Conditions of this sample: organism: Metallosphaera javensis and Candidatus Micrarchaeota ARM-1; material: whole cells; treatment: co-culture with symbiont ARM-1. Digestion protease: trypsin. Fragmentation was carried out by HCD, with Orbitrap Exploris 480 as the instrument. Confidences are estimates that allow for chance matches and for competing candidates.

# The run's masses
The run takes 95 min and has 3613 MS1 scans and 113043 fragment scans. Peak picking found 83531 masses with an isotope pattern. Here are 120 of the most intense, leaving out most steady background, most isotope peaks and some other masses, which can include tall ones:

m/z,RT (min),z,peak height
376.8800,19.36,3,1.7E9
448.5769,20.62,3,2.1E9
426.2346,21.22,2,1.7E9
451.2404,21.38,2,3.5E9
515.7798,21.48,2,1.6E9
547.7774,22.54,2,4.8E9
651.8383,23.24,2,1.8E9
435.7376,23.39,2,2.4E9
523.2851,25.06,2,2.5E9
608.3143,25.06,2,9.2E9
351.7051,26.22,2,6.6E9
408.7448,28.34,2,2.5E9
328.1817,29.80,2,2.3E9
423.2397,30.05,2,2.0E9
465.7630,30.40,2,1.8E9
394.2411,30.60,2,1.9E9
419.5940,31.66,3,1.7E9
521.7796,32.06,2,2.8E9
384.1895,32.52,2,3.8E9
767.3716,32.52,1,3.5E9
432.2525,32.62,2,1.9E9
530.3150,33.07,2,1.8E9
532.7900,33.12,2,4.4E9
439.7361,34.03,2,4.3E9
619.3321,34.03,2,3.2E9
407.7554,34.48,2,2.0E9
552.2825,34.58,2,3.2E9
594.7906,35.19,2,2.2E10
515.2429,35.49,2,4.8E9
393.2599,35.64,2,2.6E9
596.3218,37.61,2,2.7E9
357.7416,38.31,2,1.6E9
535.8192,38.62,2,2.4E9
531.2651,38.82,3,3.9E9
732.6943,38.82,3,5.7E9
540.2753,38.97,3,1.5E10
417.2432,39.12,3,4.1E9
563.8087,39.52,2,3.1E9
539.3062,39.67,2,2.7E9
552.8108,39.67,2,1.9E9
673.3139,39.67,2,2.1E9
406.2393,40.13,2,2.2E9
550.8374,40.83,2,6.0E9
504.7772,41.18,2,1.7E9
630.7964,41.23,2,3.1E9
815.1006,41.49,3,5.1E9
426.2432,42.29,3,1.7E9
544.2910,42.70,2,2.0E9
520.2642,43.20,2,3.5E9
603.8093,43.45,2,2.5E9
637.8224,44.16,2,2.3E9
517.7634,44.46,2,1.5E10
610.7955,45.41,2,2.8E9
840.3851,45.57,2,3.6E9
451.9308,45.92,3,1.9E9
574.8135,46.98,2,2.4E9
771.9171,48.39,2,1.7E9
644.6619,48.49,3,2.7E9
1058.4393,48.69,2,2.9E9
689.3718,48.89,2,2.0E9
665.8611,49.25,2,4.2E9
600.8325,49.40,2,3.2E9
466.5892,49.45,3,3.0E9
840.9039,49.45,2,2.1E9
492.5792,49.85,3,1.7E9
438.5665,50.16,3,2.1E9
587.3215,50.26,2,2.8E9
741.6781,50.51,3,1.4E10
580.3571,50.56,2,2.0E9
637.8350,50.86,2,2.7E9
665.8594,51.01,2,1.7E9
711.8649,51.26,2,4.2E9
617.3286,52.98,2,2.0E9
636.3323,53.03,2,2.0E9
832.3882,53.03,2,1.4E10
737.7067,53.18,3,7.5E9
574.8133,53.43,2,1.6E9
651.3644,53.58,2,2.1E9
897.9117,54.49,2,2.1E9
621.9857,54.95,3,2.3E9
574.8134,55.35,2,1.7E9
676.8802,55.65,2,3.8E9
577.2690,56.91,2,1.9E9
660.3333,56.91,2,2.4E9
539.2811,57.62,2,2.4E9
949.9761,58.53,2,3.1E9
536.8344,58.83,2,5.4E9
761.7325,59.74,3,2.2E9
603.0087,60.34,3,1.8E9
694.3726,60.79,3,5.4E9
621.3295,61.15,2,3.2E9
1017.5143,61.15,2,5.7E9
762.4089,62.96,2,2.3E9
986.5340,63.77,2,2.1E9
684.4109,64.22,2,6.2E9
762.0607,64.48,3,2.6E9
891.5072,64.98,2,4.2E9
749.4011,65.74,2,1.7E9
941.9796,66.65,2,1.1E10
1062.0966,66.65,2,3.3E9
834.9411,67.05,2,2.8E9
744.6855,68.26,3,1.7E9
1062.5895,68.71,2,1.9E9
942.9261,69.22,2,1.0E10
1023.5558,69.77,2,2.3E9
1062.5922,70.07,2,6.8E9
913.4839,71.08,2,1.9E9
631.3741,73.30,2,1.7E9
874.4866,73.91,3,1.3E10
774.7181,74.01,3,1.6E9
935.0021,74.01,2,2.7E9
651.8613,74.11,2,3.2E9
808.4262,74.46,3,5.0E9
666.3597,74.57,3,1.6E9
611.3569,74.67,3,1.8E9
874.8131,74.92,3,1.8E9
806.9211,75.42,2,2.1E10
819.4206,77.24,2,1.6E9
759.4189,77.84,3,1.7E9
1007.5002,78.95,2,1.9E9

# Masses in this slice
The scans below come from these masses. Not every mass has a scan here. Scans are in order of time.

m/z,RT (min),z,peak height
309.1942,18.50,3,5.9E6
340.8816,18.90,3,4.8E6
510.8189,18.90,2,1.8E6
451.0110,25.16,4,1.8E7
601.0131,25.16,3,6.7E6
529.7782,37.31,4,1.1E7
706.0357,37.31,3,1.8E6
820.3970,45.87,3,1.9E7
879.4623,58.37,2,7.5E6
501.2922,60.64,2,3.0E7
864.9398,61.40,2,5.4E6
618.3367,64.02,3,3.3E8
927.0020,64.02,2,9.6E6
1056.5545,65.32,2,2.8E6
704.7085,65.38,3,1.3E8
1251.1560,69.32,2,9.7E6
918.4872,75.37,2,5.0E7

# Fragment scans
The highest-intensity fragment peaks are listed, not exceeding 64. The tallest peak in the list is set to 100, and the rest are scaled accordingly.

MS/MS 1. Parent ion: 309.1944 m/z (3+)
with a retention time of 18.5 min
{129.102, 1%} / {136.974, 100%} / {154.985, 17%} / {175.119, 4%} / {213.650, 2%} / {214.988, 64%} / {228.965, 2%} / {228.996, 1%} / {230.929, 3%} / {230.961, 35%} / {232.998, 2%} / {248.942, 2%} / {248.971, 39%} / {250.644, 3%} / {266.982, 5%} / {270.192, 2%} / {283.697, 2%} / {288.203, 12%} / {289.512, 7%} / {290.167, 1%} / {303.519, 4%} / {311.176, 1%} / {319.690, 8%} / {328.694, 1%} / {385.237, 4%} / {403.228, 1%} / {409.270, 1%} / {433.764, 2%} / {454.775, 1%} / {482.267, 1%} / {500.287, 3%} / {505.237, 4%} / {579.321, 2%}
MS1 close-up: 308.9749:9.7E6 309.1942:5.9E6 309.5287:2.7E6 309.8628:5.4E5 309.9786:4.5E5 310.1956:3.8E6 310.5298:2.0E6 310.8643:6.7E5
Best candidate: RLRPDLR - probable
Peaks accounted for: 175.12 (y1), 288.20 (y2), 403.23 (y3), 500.29 (y4), 250.64 (y4²⁺), 328.69 (y5²⁺), 385.24 (y6²⁺), 270.19 (b2), 213.65 (b3²⁺), 319.69 (b5²⁺), 482.27 (y4-H2O), 409.27 (b3-NH3), 311.18 (b5-NH3²⁺), 303.52 (prec-NH3³⁺)

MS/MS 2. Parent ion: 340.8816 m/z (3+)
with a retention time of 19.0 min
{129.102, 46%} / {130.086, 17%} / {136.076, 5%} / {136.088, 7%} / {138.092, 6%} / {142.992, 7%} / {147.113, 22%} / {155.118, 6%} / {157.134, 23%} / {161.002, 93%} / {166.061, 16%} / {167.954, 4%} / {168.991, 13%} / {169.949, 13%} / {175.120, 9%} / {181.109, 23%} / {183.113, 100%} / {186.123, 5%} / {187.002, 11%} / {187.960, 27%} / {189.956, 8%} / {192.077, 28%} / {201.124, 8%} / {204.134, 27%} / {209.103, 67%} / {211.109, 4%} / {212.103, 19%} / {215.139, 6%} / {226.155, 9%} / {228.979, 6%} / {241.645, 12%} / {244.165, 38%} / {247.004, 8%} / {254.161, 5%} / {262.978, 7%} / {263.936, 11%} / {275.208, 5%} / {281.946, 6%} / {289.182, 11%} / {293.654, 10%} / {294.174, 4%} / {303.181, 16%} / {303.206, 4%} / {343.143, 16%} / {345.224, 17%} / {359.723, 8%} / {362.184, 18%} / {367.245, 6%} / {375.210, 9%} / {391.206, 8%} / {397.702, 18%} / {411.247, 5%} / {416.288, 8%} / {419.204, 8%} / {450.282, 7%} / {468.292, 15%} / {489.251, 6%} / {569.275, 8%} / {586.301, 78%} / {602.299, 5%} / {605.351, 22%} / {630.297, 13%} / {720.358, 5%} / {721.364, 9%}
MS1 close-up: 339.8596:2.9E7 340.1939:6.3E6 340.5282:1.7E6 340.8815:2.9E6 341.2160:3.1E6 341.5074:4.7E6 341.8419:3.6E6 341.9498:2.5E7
Best candidate: RPITHLVGK - confident
Peaks accounted for: 147.11 (y1), 204.13 (y2), 303.21 (y3), 416.29 (y4), 254.16 (b2), 367.25 (b3), 468.29 (b4), 605.35 (b5), 303.18 (b5²⁺), 359.72 (b6²⁺), 129.10 (y1-H2O), 130.09 (y1-NH3), 186.12 (y2-H2O), 175.12 (b3-H2O²⁺), 450.28 (b4-H2O), 294.17 (b5-H2O²⁺)

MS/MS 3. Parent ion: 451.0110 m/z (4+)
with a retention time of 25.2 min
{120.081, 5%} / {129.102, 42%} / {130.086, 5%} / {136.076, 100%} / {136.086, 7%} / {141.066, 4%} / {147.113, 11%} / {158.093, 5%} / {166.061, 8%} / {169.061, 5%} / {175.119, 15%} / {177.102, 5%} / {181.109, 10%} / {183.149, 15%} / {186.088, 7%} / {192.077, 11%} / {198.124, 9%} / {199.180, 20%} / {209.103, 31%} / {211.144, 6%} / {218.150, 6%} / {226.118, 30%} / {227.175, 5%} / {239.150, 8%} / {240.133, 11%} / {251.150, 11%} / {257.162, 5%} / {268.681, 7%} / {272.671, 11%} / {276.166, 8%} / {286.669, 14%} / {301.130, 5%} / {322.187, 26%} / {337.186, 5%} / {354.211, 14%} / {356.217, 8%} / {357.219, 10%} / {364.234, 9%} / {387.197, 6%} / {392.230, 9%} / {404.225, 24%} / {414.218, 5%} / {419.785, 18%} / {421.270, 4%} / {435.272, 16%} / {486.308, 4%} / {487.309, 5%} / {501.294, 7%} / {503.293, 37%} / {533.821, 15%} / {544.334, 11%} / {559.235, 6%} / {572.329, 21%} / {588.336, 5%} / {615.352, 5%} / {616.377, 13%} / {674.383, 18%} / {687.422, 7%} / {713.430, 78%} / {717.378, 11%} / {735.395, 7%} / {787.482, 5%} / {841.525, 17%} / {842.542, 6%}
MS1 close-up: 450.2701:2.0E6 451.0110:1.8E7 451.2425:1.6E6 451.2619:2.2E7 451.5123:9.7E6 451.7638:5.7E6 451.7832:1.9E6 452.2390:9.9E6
Best candidate: AHLLHYPQKPIVQTR - confident
Peaks accounted for: 175.12 (y1), 276.17 (y2), 404.23 (y3), 503.29 (y4), 616.38 (y5), 713.43 (y6), 357.22 (y6²⁺), 841.53 (y7), 421.27 (y7²⁺), 533.82 (y9²⁺), 356.22 (y9³⁺), 615.35 (y10²⁺), 209.10 (b2), 322.19 (b3), 435.27 (b4), 572.33 (b5), 286.67 (b5²⁺), 735.40 (b6), 158.09 (y1-NH3), 387.20 (y3-NH3), 717.38 (b6-H2O), 181.11 (a2), 544.33 (a5), 183.15 (int PI-CO), 198.12 (int PQ-CO), 199.18 (int LL-CO), 211.14 (int PI), 226.12 (int PQ), 227.18 (int LL), 251.15 (int HL), 257.16 (int QK), 301.13 (int HY), 354.21 (int PQK), 364.23 (int HLL), 501.29 (int HLLH), 136.08 (imm. Y)

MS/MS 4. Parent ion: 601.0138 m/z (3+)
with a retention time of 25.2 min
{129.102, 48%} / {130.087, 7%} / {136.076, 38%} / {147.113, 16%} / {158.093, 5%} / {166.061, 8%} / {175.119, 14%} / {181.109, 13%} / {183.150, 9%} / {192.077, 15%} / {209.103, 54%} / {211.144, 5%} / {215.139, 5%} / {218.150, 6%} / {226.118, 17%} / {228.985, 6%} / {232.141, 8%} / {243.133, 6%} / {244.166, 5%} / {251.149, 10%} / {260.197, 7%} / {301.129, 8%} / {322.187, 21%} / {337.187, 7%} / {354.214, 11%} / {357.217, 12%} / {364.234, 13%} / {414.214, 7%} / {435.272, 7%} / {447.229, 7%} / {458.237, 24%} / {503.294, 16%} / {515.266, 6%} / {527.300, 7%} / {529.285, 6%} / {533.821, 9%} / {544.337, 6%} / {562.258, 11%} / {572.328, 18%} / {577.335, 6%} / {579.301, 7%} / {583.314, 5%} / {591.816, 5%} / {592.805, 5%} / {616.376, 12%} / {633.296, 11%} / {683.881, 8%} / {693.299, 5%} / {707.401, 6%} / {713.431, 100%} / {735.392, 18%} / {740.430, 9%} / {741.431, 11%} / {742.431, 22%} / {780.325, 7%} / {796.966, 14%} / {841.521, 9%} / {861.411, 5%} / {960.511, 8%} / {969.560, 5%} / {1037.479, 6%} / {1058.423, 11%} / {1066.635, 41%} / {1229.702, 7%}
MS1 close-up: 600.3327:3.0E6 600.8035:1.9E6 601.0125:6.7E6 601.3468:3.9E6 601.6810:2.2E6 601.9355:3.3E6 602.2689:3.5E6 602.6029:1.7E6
The same neutral mass as scan 3, at another charge and at about the same time. The peaks in common include that scan's b6, y1, y4, y5, y6, y6²⁺, y7 and y9²⁺.
Best candidate: AHLLHYPQKPIVQTR - confident
Peaks accounted for: 175.12 (y1), 503.29 (y4), 616.38 (y5), 713.43 (y6), 357.22 (y6²⁺), 841.52 (y7), 1066.64 (y9), 533.82 (y9²⁺), 1229.70 (y10), 683.88 (y11²⁺), 740.43 (y12²⁺), 796.97 (y13²⁺), 577.34 (y14³⁺), 209.10 (b2), 322.19 (b3), 435.27 (b4), 572.33 (b5), 735.39 (b6), 960.51 (b8), 158.09 (y1-NH3), 181.11 (a2), 544.34 (a5), 707.40 (a6), 183.15 (int PI-CO), 211.14 (int PI), 226.12 (int PQ), 251.15 (int HL), 301.13 (int HY), 354.21 (int PQK), 364.23 (int HLL), 414.21 (int LHY), 527.30 (int LLHY), 136.08 (imm. Y)

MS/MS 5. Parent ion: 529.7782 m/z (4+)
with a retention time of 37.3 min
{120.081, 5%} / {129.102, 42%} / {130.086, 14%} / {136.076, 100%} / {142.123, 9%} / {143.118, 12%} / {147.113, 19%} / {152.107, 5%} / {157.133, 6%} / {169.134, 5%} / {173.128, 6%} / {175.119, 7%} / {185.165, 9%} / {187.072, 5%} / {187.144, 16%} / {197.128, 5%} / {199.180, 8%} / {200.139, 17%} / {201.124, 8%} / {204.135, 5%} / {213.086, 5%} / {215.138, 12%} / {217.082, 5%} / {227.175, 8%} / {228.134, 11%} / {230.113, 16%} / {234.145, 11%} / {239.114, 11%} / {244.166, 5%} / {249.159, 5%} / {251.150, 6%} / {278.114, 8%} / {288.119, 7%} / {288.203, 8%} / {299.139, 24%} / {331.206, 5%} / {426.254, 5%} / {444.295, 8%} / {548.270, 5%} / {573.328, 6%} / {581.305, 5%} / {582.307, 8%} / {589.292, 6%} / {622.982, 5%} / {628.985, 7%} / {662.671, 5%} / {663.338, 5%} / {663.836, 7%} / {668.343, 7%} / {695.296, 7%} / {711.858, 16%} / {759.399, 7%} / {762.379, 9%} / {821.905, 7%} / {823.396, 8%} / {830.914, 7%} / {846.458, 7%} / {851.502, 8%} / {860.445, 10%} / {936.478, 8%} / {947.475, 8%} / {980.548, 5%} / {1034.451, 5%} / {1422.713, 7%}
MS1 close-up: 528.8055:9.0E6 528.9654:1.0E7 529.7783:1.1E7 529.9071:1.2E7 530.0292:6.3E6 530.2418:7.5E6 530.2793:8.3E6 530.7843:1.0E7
Best candidate: LTQIHTPDETEAQK[Methyl]YLSK - probable
Peaks accounted for: 147.11 (y1), 234.15 (y2), 851.50 (y7), 426.25 (y7²⁺), 980.55 (y8), 663.34 (y11²⁺), 1422.71 (y12), 711.86 (y12²⁺), 762.38 (y13²⁺), 830.91 (y14²⁺), 668.34 (y17³⁺), 215.14 (b2), 129.10 (y1-H2O), 130.09 (y1-NH3), 821.91 (y14-H2O²⁺), 197.13 (b2-H2O), 187.14 (a2), 136.08 (imm. Y), 663.84 (y11²⁺ 13C)

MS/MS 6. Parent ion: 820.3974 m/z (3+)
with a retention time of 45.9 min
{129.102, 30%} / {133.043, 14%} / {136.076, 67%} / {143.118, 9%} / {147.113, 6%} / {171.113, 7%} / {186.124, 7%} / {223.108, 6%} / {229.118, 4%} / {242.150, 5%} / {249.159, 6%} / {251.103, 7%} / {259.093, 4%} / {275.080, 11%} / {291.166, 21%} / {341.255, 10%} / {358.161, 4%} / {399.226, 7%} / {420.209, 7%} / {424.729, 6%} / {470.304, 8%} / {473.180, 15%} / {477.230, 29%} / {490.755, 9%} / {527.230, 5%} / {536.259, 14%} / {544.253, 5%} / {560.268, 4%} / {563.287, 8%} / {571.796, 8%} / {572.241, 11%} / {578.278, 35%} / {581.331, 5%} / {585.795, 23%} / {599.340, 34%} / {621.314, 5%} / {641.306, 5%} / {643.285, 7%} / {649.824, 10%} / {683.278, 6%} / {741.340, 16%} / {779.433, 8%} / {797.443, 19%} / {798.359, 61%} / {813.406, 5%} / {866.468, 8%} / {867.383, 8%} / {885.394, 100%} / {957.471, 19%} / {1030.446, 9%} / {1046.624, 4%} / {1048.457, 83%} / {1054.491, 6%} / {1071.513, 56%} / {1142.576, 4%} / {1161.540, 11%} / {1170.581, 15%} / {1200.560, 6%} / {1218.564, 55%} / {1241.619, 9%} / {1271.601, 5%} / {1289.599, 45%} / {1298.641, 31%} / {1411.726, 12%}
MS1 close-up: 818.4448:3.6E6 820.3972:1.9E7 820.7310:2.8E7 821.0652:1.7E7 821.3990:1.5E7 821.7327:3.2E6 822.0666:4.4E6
Best candidate: no reliable match

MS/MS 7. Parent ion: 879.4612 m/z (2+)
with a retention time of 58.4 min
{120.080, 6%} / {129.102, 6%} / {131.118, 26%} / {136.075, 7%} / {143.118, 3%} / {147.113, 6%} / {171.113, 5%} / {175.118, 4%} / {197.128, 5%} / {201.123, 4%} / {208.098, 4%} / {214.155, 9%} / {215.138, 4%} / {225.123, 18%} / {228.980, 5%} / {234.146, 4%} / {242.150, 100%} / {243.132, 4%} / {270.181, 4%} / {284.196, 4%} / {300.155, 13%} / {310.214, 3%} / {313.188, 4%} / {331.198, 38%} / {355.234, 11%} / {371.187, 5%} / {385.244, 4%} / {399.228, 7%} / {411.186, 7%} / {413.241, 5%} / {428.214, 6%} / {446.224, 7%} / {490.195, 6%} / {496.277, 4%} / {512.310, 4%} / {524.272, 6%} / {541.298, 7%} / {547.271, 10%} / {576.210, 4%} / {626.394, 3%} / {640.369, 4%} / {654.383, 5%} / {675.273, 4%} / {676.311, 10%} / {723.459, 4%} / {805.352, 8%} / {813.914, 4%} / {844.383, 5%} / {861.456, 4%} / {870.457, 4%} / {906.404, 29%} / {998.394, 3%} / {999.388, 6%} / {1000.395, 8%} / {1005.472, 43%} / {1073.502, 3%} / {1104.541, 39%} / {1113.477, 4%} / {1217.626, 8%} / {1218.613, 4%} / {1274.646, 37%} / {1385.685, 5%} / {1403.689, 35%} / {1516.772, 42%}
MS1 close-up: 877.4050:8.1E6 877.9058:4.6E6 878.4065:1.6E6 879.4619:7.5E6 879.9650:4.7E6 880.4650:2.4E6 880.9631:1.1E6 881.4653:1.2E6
Best candidate: IQIEGLVVTEETDPSK - confident
Peaks accounted for: 147.11 (y1), 234.15 (y2), 331.20 (y3), 446.22 (y4), 547.27 (y5), 676.31 (y6), 805.35 (y7), 906.40 (y8), 1005.47 (y9), 1104.54 (y10), 1217.63 (y11), 1274.65 (y12), 1403.69 (y13), 1516.77 (y14), 242.15 (b2), 355.23 (b3), 541.30 (b5), 654.38 (b6), 129.10 (y1-H2O), 313.19 (y3-H2O), 428.21 (y4-H2O), 1385.69 (y13-H2O), 813.91 (y15-H2O²⁺), 225.12 (b2-NH3), 524.27 (b5-NH3), 214.16 (a2), 870.46 (prec-H2O²⁺), 143.12 (int GL-CO), 171.11 (int GL), 201.12 (int VT), 215.14 (int IE-CO), 243.13 (int IE), 270.18 (int GLV), 300.16 (int IEG), 413.24 (int IEGL)

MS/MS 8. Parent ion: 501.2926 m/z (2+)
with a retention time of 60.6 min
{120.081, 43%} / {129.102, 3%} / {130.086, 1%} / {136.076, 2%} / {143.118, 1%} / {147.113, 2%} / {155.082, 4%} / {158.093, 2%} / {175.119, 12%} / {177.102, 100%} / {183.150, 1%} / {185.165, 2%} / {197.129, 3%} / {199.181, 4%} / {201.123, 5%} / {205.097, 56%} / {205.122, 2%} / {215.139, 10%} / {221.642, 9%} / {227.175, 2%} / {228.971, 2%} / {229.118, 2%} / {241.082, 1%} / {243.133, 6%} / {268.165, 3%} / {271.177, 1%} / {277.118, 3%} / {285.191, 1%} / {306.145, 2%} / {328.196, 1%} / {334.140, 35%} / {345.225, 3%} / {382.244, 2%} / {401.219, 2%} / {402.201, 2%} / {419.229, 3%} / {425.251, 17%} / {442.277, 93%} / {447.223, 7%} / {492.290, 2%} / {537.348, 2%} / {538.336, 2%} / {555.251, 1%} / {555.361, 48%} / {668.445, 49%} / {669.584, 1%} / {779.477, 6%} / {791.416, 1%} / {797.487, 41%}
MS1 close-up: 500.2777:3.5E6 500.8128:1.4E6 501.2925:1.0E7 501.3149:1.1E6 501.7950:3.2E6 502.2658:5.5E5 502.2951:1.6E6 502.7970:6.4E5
Best candidate: GFEIIPGLR - confident
Peaks accounted for: 175.12 (y1), 345.23 (y3), 442.28 (y4), 221.64 (y4²⁺), 555.36 (y5), 668.45 (y6), 797.49 (y7), 205.10 (b2), 334.14 (b3), 447.22 (b4), 158.09 (y1-NH3), 271.18 (y2-NH3), 328.20 (y3-NH3), 425.25 (y4-NH3), 538.34 (y5-NH3), 779.48 (y7-H2O), 177.10 (a2), 306.15 (a3), 419.23 (a4), 492.29 (prec-H2O²⁺), 155.08 (int PG), 199.18 (int II-CO), 215.14 (int EI-CO), 227.18 (int II), 243.13 (int EI), 268.17 (int IPG), 277.12 (int FE), 120.08 (imm. F)

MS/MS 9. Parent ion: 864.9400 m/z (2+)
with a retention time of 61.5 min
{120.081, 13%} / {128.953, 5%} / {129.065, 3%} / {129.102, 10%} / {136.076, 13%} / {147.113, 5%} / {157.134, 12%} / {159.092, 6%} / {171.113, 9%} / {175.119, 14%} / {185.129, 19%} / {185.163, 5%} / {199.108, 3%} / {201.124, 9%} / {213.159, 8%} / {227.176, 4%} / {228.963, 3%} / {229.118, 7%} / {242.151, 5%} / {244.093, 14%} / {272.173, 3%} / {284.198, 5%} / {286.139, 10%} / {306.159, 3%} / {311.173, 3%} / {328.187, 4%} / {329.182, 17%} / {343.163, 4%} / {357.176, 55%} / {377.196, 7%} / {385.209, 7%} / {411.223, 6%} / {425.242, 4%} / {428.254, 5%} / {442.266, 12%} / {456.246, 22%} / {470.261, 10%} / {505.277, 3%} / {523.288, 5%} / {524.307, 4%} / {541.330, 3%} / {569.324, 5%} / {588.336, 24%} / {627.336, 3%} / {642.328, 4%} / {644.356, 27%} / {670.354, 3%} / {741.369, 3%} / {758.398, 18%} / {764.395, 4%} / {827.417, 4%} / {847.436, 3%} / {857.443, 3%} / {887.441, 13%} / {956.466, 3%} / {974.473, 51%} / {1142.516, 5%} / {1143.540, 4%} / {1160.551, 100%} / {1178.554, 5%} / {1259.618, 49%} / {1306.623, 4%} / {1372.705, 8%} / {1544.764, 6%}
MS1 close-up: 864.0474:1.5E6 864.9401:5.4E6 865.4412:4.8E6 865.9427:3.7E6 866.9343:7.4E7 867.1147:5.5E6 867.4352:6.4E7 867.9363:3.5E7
Best candidate: IAGDIVWSENPGLAMR - confident
Peaks accounted for: 175.12 (y1), 306.16 (y2), 377.20 (y3), 644.36 (y6), 758.40 (y7), 887.44 (y8), 974.47 (y9), 1160.55 (y10), 1259.62 (y11), 1372.71 (y12), 1544.76 (y14), 185.13 (b2), 242.15 (b3), 357.18 (b4), 470.26 (b5), 569.32 (b6), 741.37 (y7-NH3), 956.47 (y9-H2O), 157.13 (a2), 329.18 (a4), 442.27 (a5), 129.07 (int AG), 171.11 (int GL), 185.16 (int IV-CO), 201.12 (int DI-CO), 213.16 (int IV), 229.12 (int DI), 244.09 (int EN), 286.14 (int GDI), 328.19 (int DIV), 385.21 (int GDIV), 159.09 (imm. W)

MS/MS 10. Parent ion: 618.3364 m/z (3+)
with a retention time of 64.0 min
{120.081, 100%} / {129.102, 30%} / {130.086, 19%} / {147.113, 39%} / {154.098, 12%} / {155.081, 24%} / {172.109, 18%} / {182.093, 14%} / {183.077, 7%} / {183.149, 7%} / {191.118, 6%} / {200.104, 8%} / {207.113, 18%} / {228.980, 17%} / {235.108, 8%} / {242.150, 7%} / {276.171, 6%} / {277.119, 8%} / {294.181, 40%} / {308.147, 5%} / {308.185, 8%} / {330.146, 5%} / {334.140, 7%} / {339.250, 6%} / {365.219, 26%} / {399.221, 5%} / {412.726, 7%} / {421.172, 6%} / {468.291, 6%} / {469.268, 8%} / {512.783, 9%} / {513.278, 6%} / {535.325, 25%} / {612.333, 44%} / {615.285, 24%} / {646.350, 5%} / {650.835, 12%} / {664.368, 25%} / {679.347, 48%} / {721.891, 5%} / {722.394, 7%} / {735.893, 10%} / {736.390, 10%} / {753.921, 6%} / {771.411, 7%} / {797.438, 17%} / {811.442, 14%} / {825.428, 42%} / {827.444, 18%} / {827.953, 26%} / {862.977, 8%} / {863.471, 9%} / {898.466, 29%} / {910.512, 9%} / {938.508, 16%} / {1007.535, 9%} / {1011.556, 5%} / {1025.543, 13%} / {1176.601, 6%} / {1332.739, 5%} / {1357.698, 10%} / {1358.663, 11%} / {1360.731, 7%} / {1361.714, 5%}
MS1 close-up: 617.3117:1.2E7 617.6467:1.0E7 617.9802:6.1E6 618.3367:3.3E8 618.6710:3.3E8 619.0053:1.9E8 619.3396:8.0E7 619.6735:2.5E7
Best candidate: QAFERPLISFEGIAFK - confident
Peaks accounted for: 147.11 (y1), 294.18 (y2), 365.22 (y3), 535.33 (y5), 664.37 (y6), 811.44 (y7), 898.47 (y8), 1011.56 (y9), 753.92 (y13²⁺), 827.44 (y14²⁺), 862.98 (y15²⁺), 200.10 (b2), 129.10 (y1-H2O), 130.09 (y1-NH3), 276.17 (y2-H2O), 646.35 (y6-H2O), 182.09 (b2-H2O), 183.08 (b2-NH3), 330.15 (b3-NH3), 615.29 (b5-NH3), 308.15 (b5-NH3²⁺), 825.43 (b7-NH3), 412.73 (b7-H2O²⁺), 938.51 (b8-NH3), 469.27 (b8-H2O²⁺), 1025.54 (b9-NH3), 512.78 (b9-H2O²⁺), 513.28 (b9-NH3²⁺), 650.84 (b11-H2O²⁺), 1357.70 (b12-H2O), 1358.66 (b12-NH3), 679.35 (b12-H2O²⁺), 735.89 (b13-H2O²⁺), 736.39 (b13-NH3²⁺), 771.41 (b14-H2O²⁺), 172.11 (a2), 612.33 (prec-H2O³⁺), 207.11 (int SF-CO), 235.11 (int SF), 242.15 (int GIA), 277.12 (int FE), 334.14 (int FEG), 421.17 (int SFEG), 120.08 (imm. F), 863.47 (y15²⁺ 13C)

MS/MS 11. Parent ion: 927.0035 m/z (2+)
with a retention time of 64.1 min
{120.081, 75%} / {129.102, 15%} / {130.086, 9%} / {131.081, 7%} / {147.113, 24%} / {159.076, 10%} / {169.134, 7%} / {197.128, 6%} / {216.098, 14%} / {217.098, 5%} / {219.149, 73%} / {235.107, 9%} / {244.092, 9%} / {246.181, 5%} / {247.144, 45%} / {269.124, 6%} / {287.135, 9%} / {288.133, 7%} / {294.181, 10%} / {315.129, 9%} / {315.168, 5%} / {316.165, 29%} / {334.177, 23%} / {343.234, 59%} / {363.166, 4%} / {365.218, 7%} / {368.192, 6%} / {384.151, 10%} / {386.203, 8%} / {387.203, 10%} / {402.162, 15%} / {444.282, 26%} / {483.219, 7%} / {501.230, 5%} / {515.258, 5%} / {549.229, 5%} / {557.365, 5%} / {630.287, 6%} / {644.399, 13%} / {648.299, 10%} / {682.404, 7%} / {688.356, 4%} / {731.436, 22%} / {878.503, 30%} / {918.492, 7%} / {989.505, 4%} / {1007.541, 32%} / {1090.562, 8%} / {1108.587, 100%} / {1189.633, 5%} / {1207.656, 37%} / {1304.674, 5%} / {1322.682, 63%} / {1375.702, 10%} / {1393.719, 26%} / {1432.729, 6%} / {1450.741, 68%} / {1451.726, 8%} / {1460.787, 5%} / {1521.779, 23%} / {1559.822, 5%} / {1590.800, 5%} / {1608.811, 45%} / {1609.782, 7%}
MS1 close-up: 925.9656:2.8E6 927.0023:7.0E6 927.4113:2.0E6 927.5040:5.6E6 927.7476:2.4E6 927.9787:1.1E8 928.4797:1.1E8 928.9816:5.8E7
The same neutral mass as scan 10, at another charge and at about the same time. Recurring here: scan 10's y1, y2 and y3.
Best candidate: QAFERPLISFEGIAFK - probable
Peaks accounted for: 147.11 (y1), 294.18 (y2), 365.22 (y3), 1189.63 (b10), 1375.70 (b12), 688.36 (b12²⁺), 1559.82 (b14), 129.10 (y1-H2O), 130.09 (y1-NH3), 918.49 (prec-NH3²⁺), 120.08 (imm. F)

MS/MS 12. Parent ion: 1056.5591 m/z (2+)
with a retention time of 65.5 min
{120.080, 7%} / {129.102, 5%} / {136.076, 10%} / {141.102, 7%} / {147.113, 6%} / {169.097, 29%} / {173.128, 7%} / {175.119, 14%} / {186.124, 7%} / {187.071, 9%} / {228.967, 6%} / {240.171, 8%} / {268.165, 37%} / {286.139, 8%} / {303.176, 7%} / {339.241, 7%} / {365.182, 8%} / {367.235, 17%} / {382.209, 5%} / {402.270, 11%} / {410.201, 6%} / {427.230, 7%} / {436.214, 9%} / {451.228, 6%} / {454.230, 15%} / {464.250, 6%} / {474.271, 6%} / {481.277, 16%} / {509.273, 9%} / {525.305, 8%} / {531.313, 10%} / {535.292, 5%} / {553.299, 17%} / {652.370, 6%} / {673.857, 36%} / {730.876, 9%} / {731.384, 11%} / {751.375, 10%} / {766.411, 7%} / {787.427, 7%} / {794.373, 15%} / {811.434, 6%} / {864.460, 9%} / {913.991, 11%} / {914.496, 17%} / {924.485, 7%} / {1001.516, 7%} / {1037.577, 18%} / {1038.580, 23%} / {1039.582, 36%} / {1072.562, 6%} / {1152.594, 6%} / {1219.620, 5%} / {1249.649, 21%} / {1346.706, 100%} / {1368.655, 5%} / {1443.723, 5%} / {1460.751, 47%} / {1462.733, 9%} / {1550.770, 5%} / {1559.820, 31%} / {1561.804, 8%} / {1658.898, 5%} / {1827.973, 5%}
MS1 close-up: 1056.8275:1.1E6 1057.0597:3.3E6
Best candidate: EGVPAVVNPPDLHAIEEAVR - confident
Peaks accounted for: 175.12 (y1), 474.27 (y4), 787.43 (y7), 924.49 (y8), 1037.58 (y9), 1152.59 (y10), 1249.65 (y11), 1346.71 (y12), 673.86 (y12²⁺), 1460.75 (y13), 730.88 (y13²⁺), 1559.82 (y14), 1658.90 (y15), 913.99 (y17²⁺), 187.07 (b2), 286.14 (b3), 454.23 (b5), 553.30 (b6), 652.37 (b7), 766.41 (b8), 1443.72 (y13-NH3), 365.18 (b4-H2O), 436.21 (b5-H2O), 535.29 (b6-H2O), 525.31 (a6), 141.10 (int PA-CO), 169.10 (int PA), 268.17 (int VPA), 367.24 (int VPAV), 451.23 (int HAIE), 481.28 (int PAVVN), 731.38 (y13²⁺ 13C), 914.50 (y17²⁺ 13C), 1038.58 (y9 13C)

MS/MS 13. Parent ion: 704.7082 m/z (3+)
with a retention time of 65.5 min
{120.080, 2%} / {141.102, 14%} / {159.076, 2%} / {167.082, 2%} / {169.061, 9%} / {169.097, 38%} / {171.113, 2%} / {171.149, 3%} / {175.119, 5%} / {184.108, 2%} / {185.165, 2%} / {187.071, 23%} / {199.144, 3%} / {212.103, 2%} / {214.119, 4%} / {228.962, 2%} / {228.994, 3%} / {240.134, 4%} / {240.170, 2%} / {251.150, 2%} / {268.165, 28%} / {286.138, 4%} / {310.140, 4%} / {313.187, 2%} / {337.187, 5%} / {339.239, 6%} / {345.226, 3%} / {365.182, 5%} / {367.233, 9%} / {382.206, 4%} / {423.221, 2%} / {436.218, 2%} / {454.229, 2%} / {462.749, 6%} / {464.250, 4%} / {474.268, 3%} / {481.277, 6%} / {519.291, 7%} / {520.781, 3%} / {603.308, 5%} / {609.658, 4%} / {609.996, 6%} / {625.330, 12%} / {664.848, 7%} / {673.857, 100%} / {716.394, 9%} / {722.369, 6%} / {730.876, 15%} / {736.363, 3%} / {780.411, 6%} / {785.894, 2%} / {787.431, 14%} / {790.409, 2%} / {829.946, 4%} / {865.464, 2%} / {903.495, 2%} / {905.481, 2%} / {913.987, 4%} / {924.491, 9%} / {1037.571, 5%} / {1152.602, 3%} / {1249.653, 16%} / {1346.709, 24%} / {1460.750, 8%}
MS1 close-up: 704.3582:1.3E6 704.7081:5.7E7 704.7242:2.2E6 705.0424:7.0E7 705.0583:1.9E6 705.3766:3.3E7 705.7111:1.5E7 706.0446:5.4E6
Same neutral mass as scan 12, at another charge and at about the same time. The peaks in common include that scan's y9, y10, y11, y12, y12²⁺, y13, y13²⁺ and y17²⁺.
Best candidate: EGVPAVVNPPDLHAIEEAVR - confident
Peaks accounted for: 175.12 (y1), 345.23 (y3), 474.27 (y4), 603.31 (y5), 716.39 (y6), 787.43 (y7), 924.49 (y8), 462.75 (y8²⁺), 1037.57 (y9), 519.29 (y9²⁺), 1152.60 (y10), 1249.65 (y11), 625.33 (y11²⁺), 1346.71 (y12), 673.86 (y12²⁺), 1460.75 (y13), 730.88 (y13²⁺), 780.41 (y14²⁺), 829.95 (y15²⁺), 865.46 (y16²⁺), 913.99 (y17²⁺), 187.07 (b2), 286.14 (b3), 454.23 (b5), 664.85 (y12-H2O²⁺), 722.37 (y13-NH3²⁺), 905.48 (y17-NH3²⁺), 169.06 (b2-H2O), 365.18 (b4-H2O), 436.22 (b5-H2O), 159.08 (a2), 141.10 (int PA-CO), 169.10 (int PA), 171.11 (int AV), 171.15 (int VV-CO), 184.11 (int NP-CO), 199.14 (int VV), 212.10 (int NP), 214.12 (int VN), 251.15 (int LH), 268.17 (int VPA), 310.14 (int PPD), 313.19 (int VVN), 367.23 (int VPAV), 423.22 (int PPDL), 481.28 (int PAVVN)

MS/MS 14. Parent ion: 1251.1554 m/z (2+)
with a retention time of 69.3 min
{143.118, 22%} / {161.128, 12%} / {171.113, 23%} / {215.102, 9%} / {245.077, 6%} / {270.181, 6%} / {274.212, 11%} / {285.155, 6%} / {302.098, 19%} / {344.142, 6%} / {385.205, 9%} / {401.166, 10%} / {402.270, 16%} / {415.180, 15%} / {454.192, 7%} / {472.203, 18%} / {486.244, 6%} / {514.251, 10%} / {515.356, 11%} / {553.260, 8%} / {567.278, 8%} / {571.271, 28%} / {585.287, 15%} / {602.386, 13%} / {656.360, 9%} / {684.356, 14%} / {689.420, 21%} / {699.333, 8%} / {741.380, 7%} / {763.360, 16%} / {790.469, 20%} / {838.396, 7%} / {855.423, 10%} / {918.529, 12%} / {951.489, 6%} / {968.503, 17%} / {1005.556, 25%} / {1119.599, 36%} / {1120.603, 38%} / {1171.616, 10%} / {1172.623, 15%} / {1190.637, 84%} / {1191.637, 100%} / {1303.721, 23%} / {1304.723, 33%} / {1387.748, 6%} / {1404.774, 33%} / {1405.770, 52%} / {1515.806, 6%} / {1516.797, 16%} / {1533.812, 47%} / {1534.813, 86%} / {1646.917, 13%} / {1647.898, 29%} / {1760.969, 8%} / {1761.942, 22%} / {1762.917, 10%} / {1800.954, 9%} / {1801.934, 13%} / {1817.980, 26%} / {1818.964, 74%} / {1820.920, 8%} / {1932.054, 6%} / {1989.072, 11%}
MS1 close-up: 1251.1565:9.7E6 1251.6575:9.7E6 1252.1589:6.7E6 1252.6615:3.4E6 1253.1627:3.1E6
Best candidate: AVVDEGIGNIETIANSQNSSLQLK selected as M+1 - probable
Peaks accounted for: 171.11 (b2), 270.18 (b3), 385.21 (b4), 514.25 (b5), 571.27 (b6), 684.36 (b7), 741.38 (b8), 855.42 (b9), 968.50 (b10), 1171.62 (y11-H2O), 553.26 (b6-H2O), 838.40 (b9-NH3), 143.12 (a2), 656.36 (a7), 1172.62 (y11-H2O 13C)

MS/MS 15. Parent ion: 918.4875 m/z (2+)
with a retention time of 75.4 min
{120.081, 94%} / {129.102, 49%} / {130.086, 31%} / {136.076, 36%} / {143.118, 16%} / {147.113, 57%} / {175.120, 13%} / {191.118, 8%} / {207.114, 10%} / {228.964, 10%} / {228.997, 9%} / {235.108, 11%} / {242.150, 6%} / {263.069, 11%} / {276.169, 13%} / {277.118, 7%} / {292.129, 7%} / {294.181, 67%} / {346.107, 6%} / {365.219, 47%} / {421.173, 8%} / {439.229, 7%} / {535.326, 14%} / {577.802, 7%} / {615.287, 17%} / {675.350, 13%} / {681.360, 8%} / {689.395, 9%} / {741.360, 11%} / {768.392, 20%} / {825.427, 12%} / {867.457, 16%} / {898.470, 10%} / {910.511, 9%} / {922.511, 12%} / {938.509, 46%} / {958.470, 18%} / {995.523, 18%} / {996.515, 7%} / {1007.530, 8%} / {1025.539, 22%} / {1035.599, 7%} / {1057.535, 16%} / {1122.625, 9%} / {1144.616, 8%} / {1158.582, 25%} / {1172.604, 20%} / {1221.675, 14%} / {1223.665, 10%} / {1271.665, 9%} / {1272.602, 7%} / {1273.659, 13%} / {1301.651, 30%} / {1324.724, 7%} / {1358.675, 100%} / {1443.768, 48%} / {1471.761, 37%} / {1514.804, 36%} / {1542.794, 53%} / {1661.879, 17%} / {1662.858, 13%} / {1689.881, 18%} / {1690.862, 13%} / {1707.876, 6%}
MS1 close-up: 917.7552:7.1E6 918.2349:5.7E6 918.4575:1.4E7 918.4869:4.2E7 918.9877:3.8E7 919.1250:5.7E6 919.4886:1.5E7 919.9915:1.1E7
Against scan 10, this peptide measures about 17.03 Da lighter. Shared peaks include that scan's y1, y2, y3, y5 and y8.
Best candidate: [Gln->pyro-Glu]-QAFERPLISFEGIAFK - confident
Peaks accounted for: 147.11 (y1), 294.18 (y2), 365.22 (y3), 535.33 (y5), 898.47 (y8), 1221.68 (y11), 689.40 (y12²⁺), 615.29 (b5), 825.43 (b7), 938.51 (b8), 1025.54 (b9), 1172.60 (b10), 1301.65 (b11), 1358.68 (b12), 1471.76 (b13), 1542.79 (b14), 1689.88 (b15), 129.10 (y1-H2O), 130.09 (y1-NH3), 276.17 (y2-H2O), 1007.53 (b9-H2O), 577.80 (b10-H2O²⁺), 910.51 (a8), 1144.62 (a10), 1273.66 (a11), 1443.77 (a13), 1514.80 (a14), 1661.88 (a15), 207.11 (int SF-CO), 235.11 (int SF), 242.15 (int GIA), 277.12 (int FE), 421.17 (int SFEG), 120.08 (imm. F)

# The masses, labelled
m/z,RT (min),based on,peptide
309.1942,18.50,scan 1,RLRPDLR
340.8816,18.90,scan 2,RPITHLVGK
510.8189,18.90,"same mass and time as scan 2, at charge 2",RPITHLVGK
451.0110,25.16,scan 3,AHLLHYPQKPIVQTR
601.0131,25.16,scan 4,AHLLHYPQKPIVQTR
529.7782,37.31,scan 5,LTQIHTPDETEAQK[Methyl]YLSK
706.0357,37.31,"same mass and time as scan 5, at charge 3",LTQIHTPDETEAQK[Methyl]YLSK
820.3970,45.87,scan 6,unknown
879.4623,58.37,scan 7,IQIEGLVVTEETDPSK
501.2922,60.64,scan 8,GFEIIPGLR
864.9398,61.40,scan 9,IAGDIVWSENPGLAMR
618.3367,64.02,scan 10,QAFERPLISFEGIAFK
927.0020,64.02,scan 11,QAFERPLISFEGIAFK
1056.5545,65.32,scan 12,EGVPAVVNPPDLHAIEEAVR
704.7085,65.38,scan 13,EGVPAVVNPPDLHAIEEAVR
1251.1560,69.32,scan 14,AVVDEGIGNIETIANSQNSSLQLK selected as M+1
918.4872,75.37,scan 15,[Gln->pyro-Glu]-QAFERPLISFEGIAFK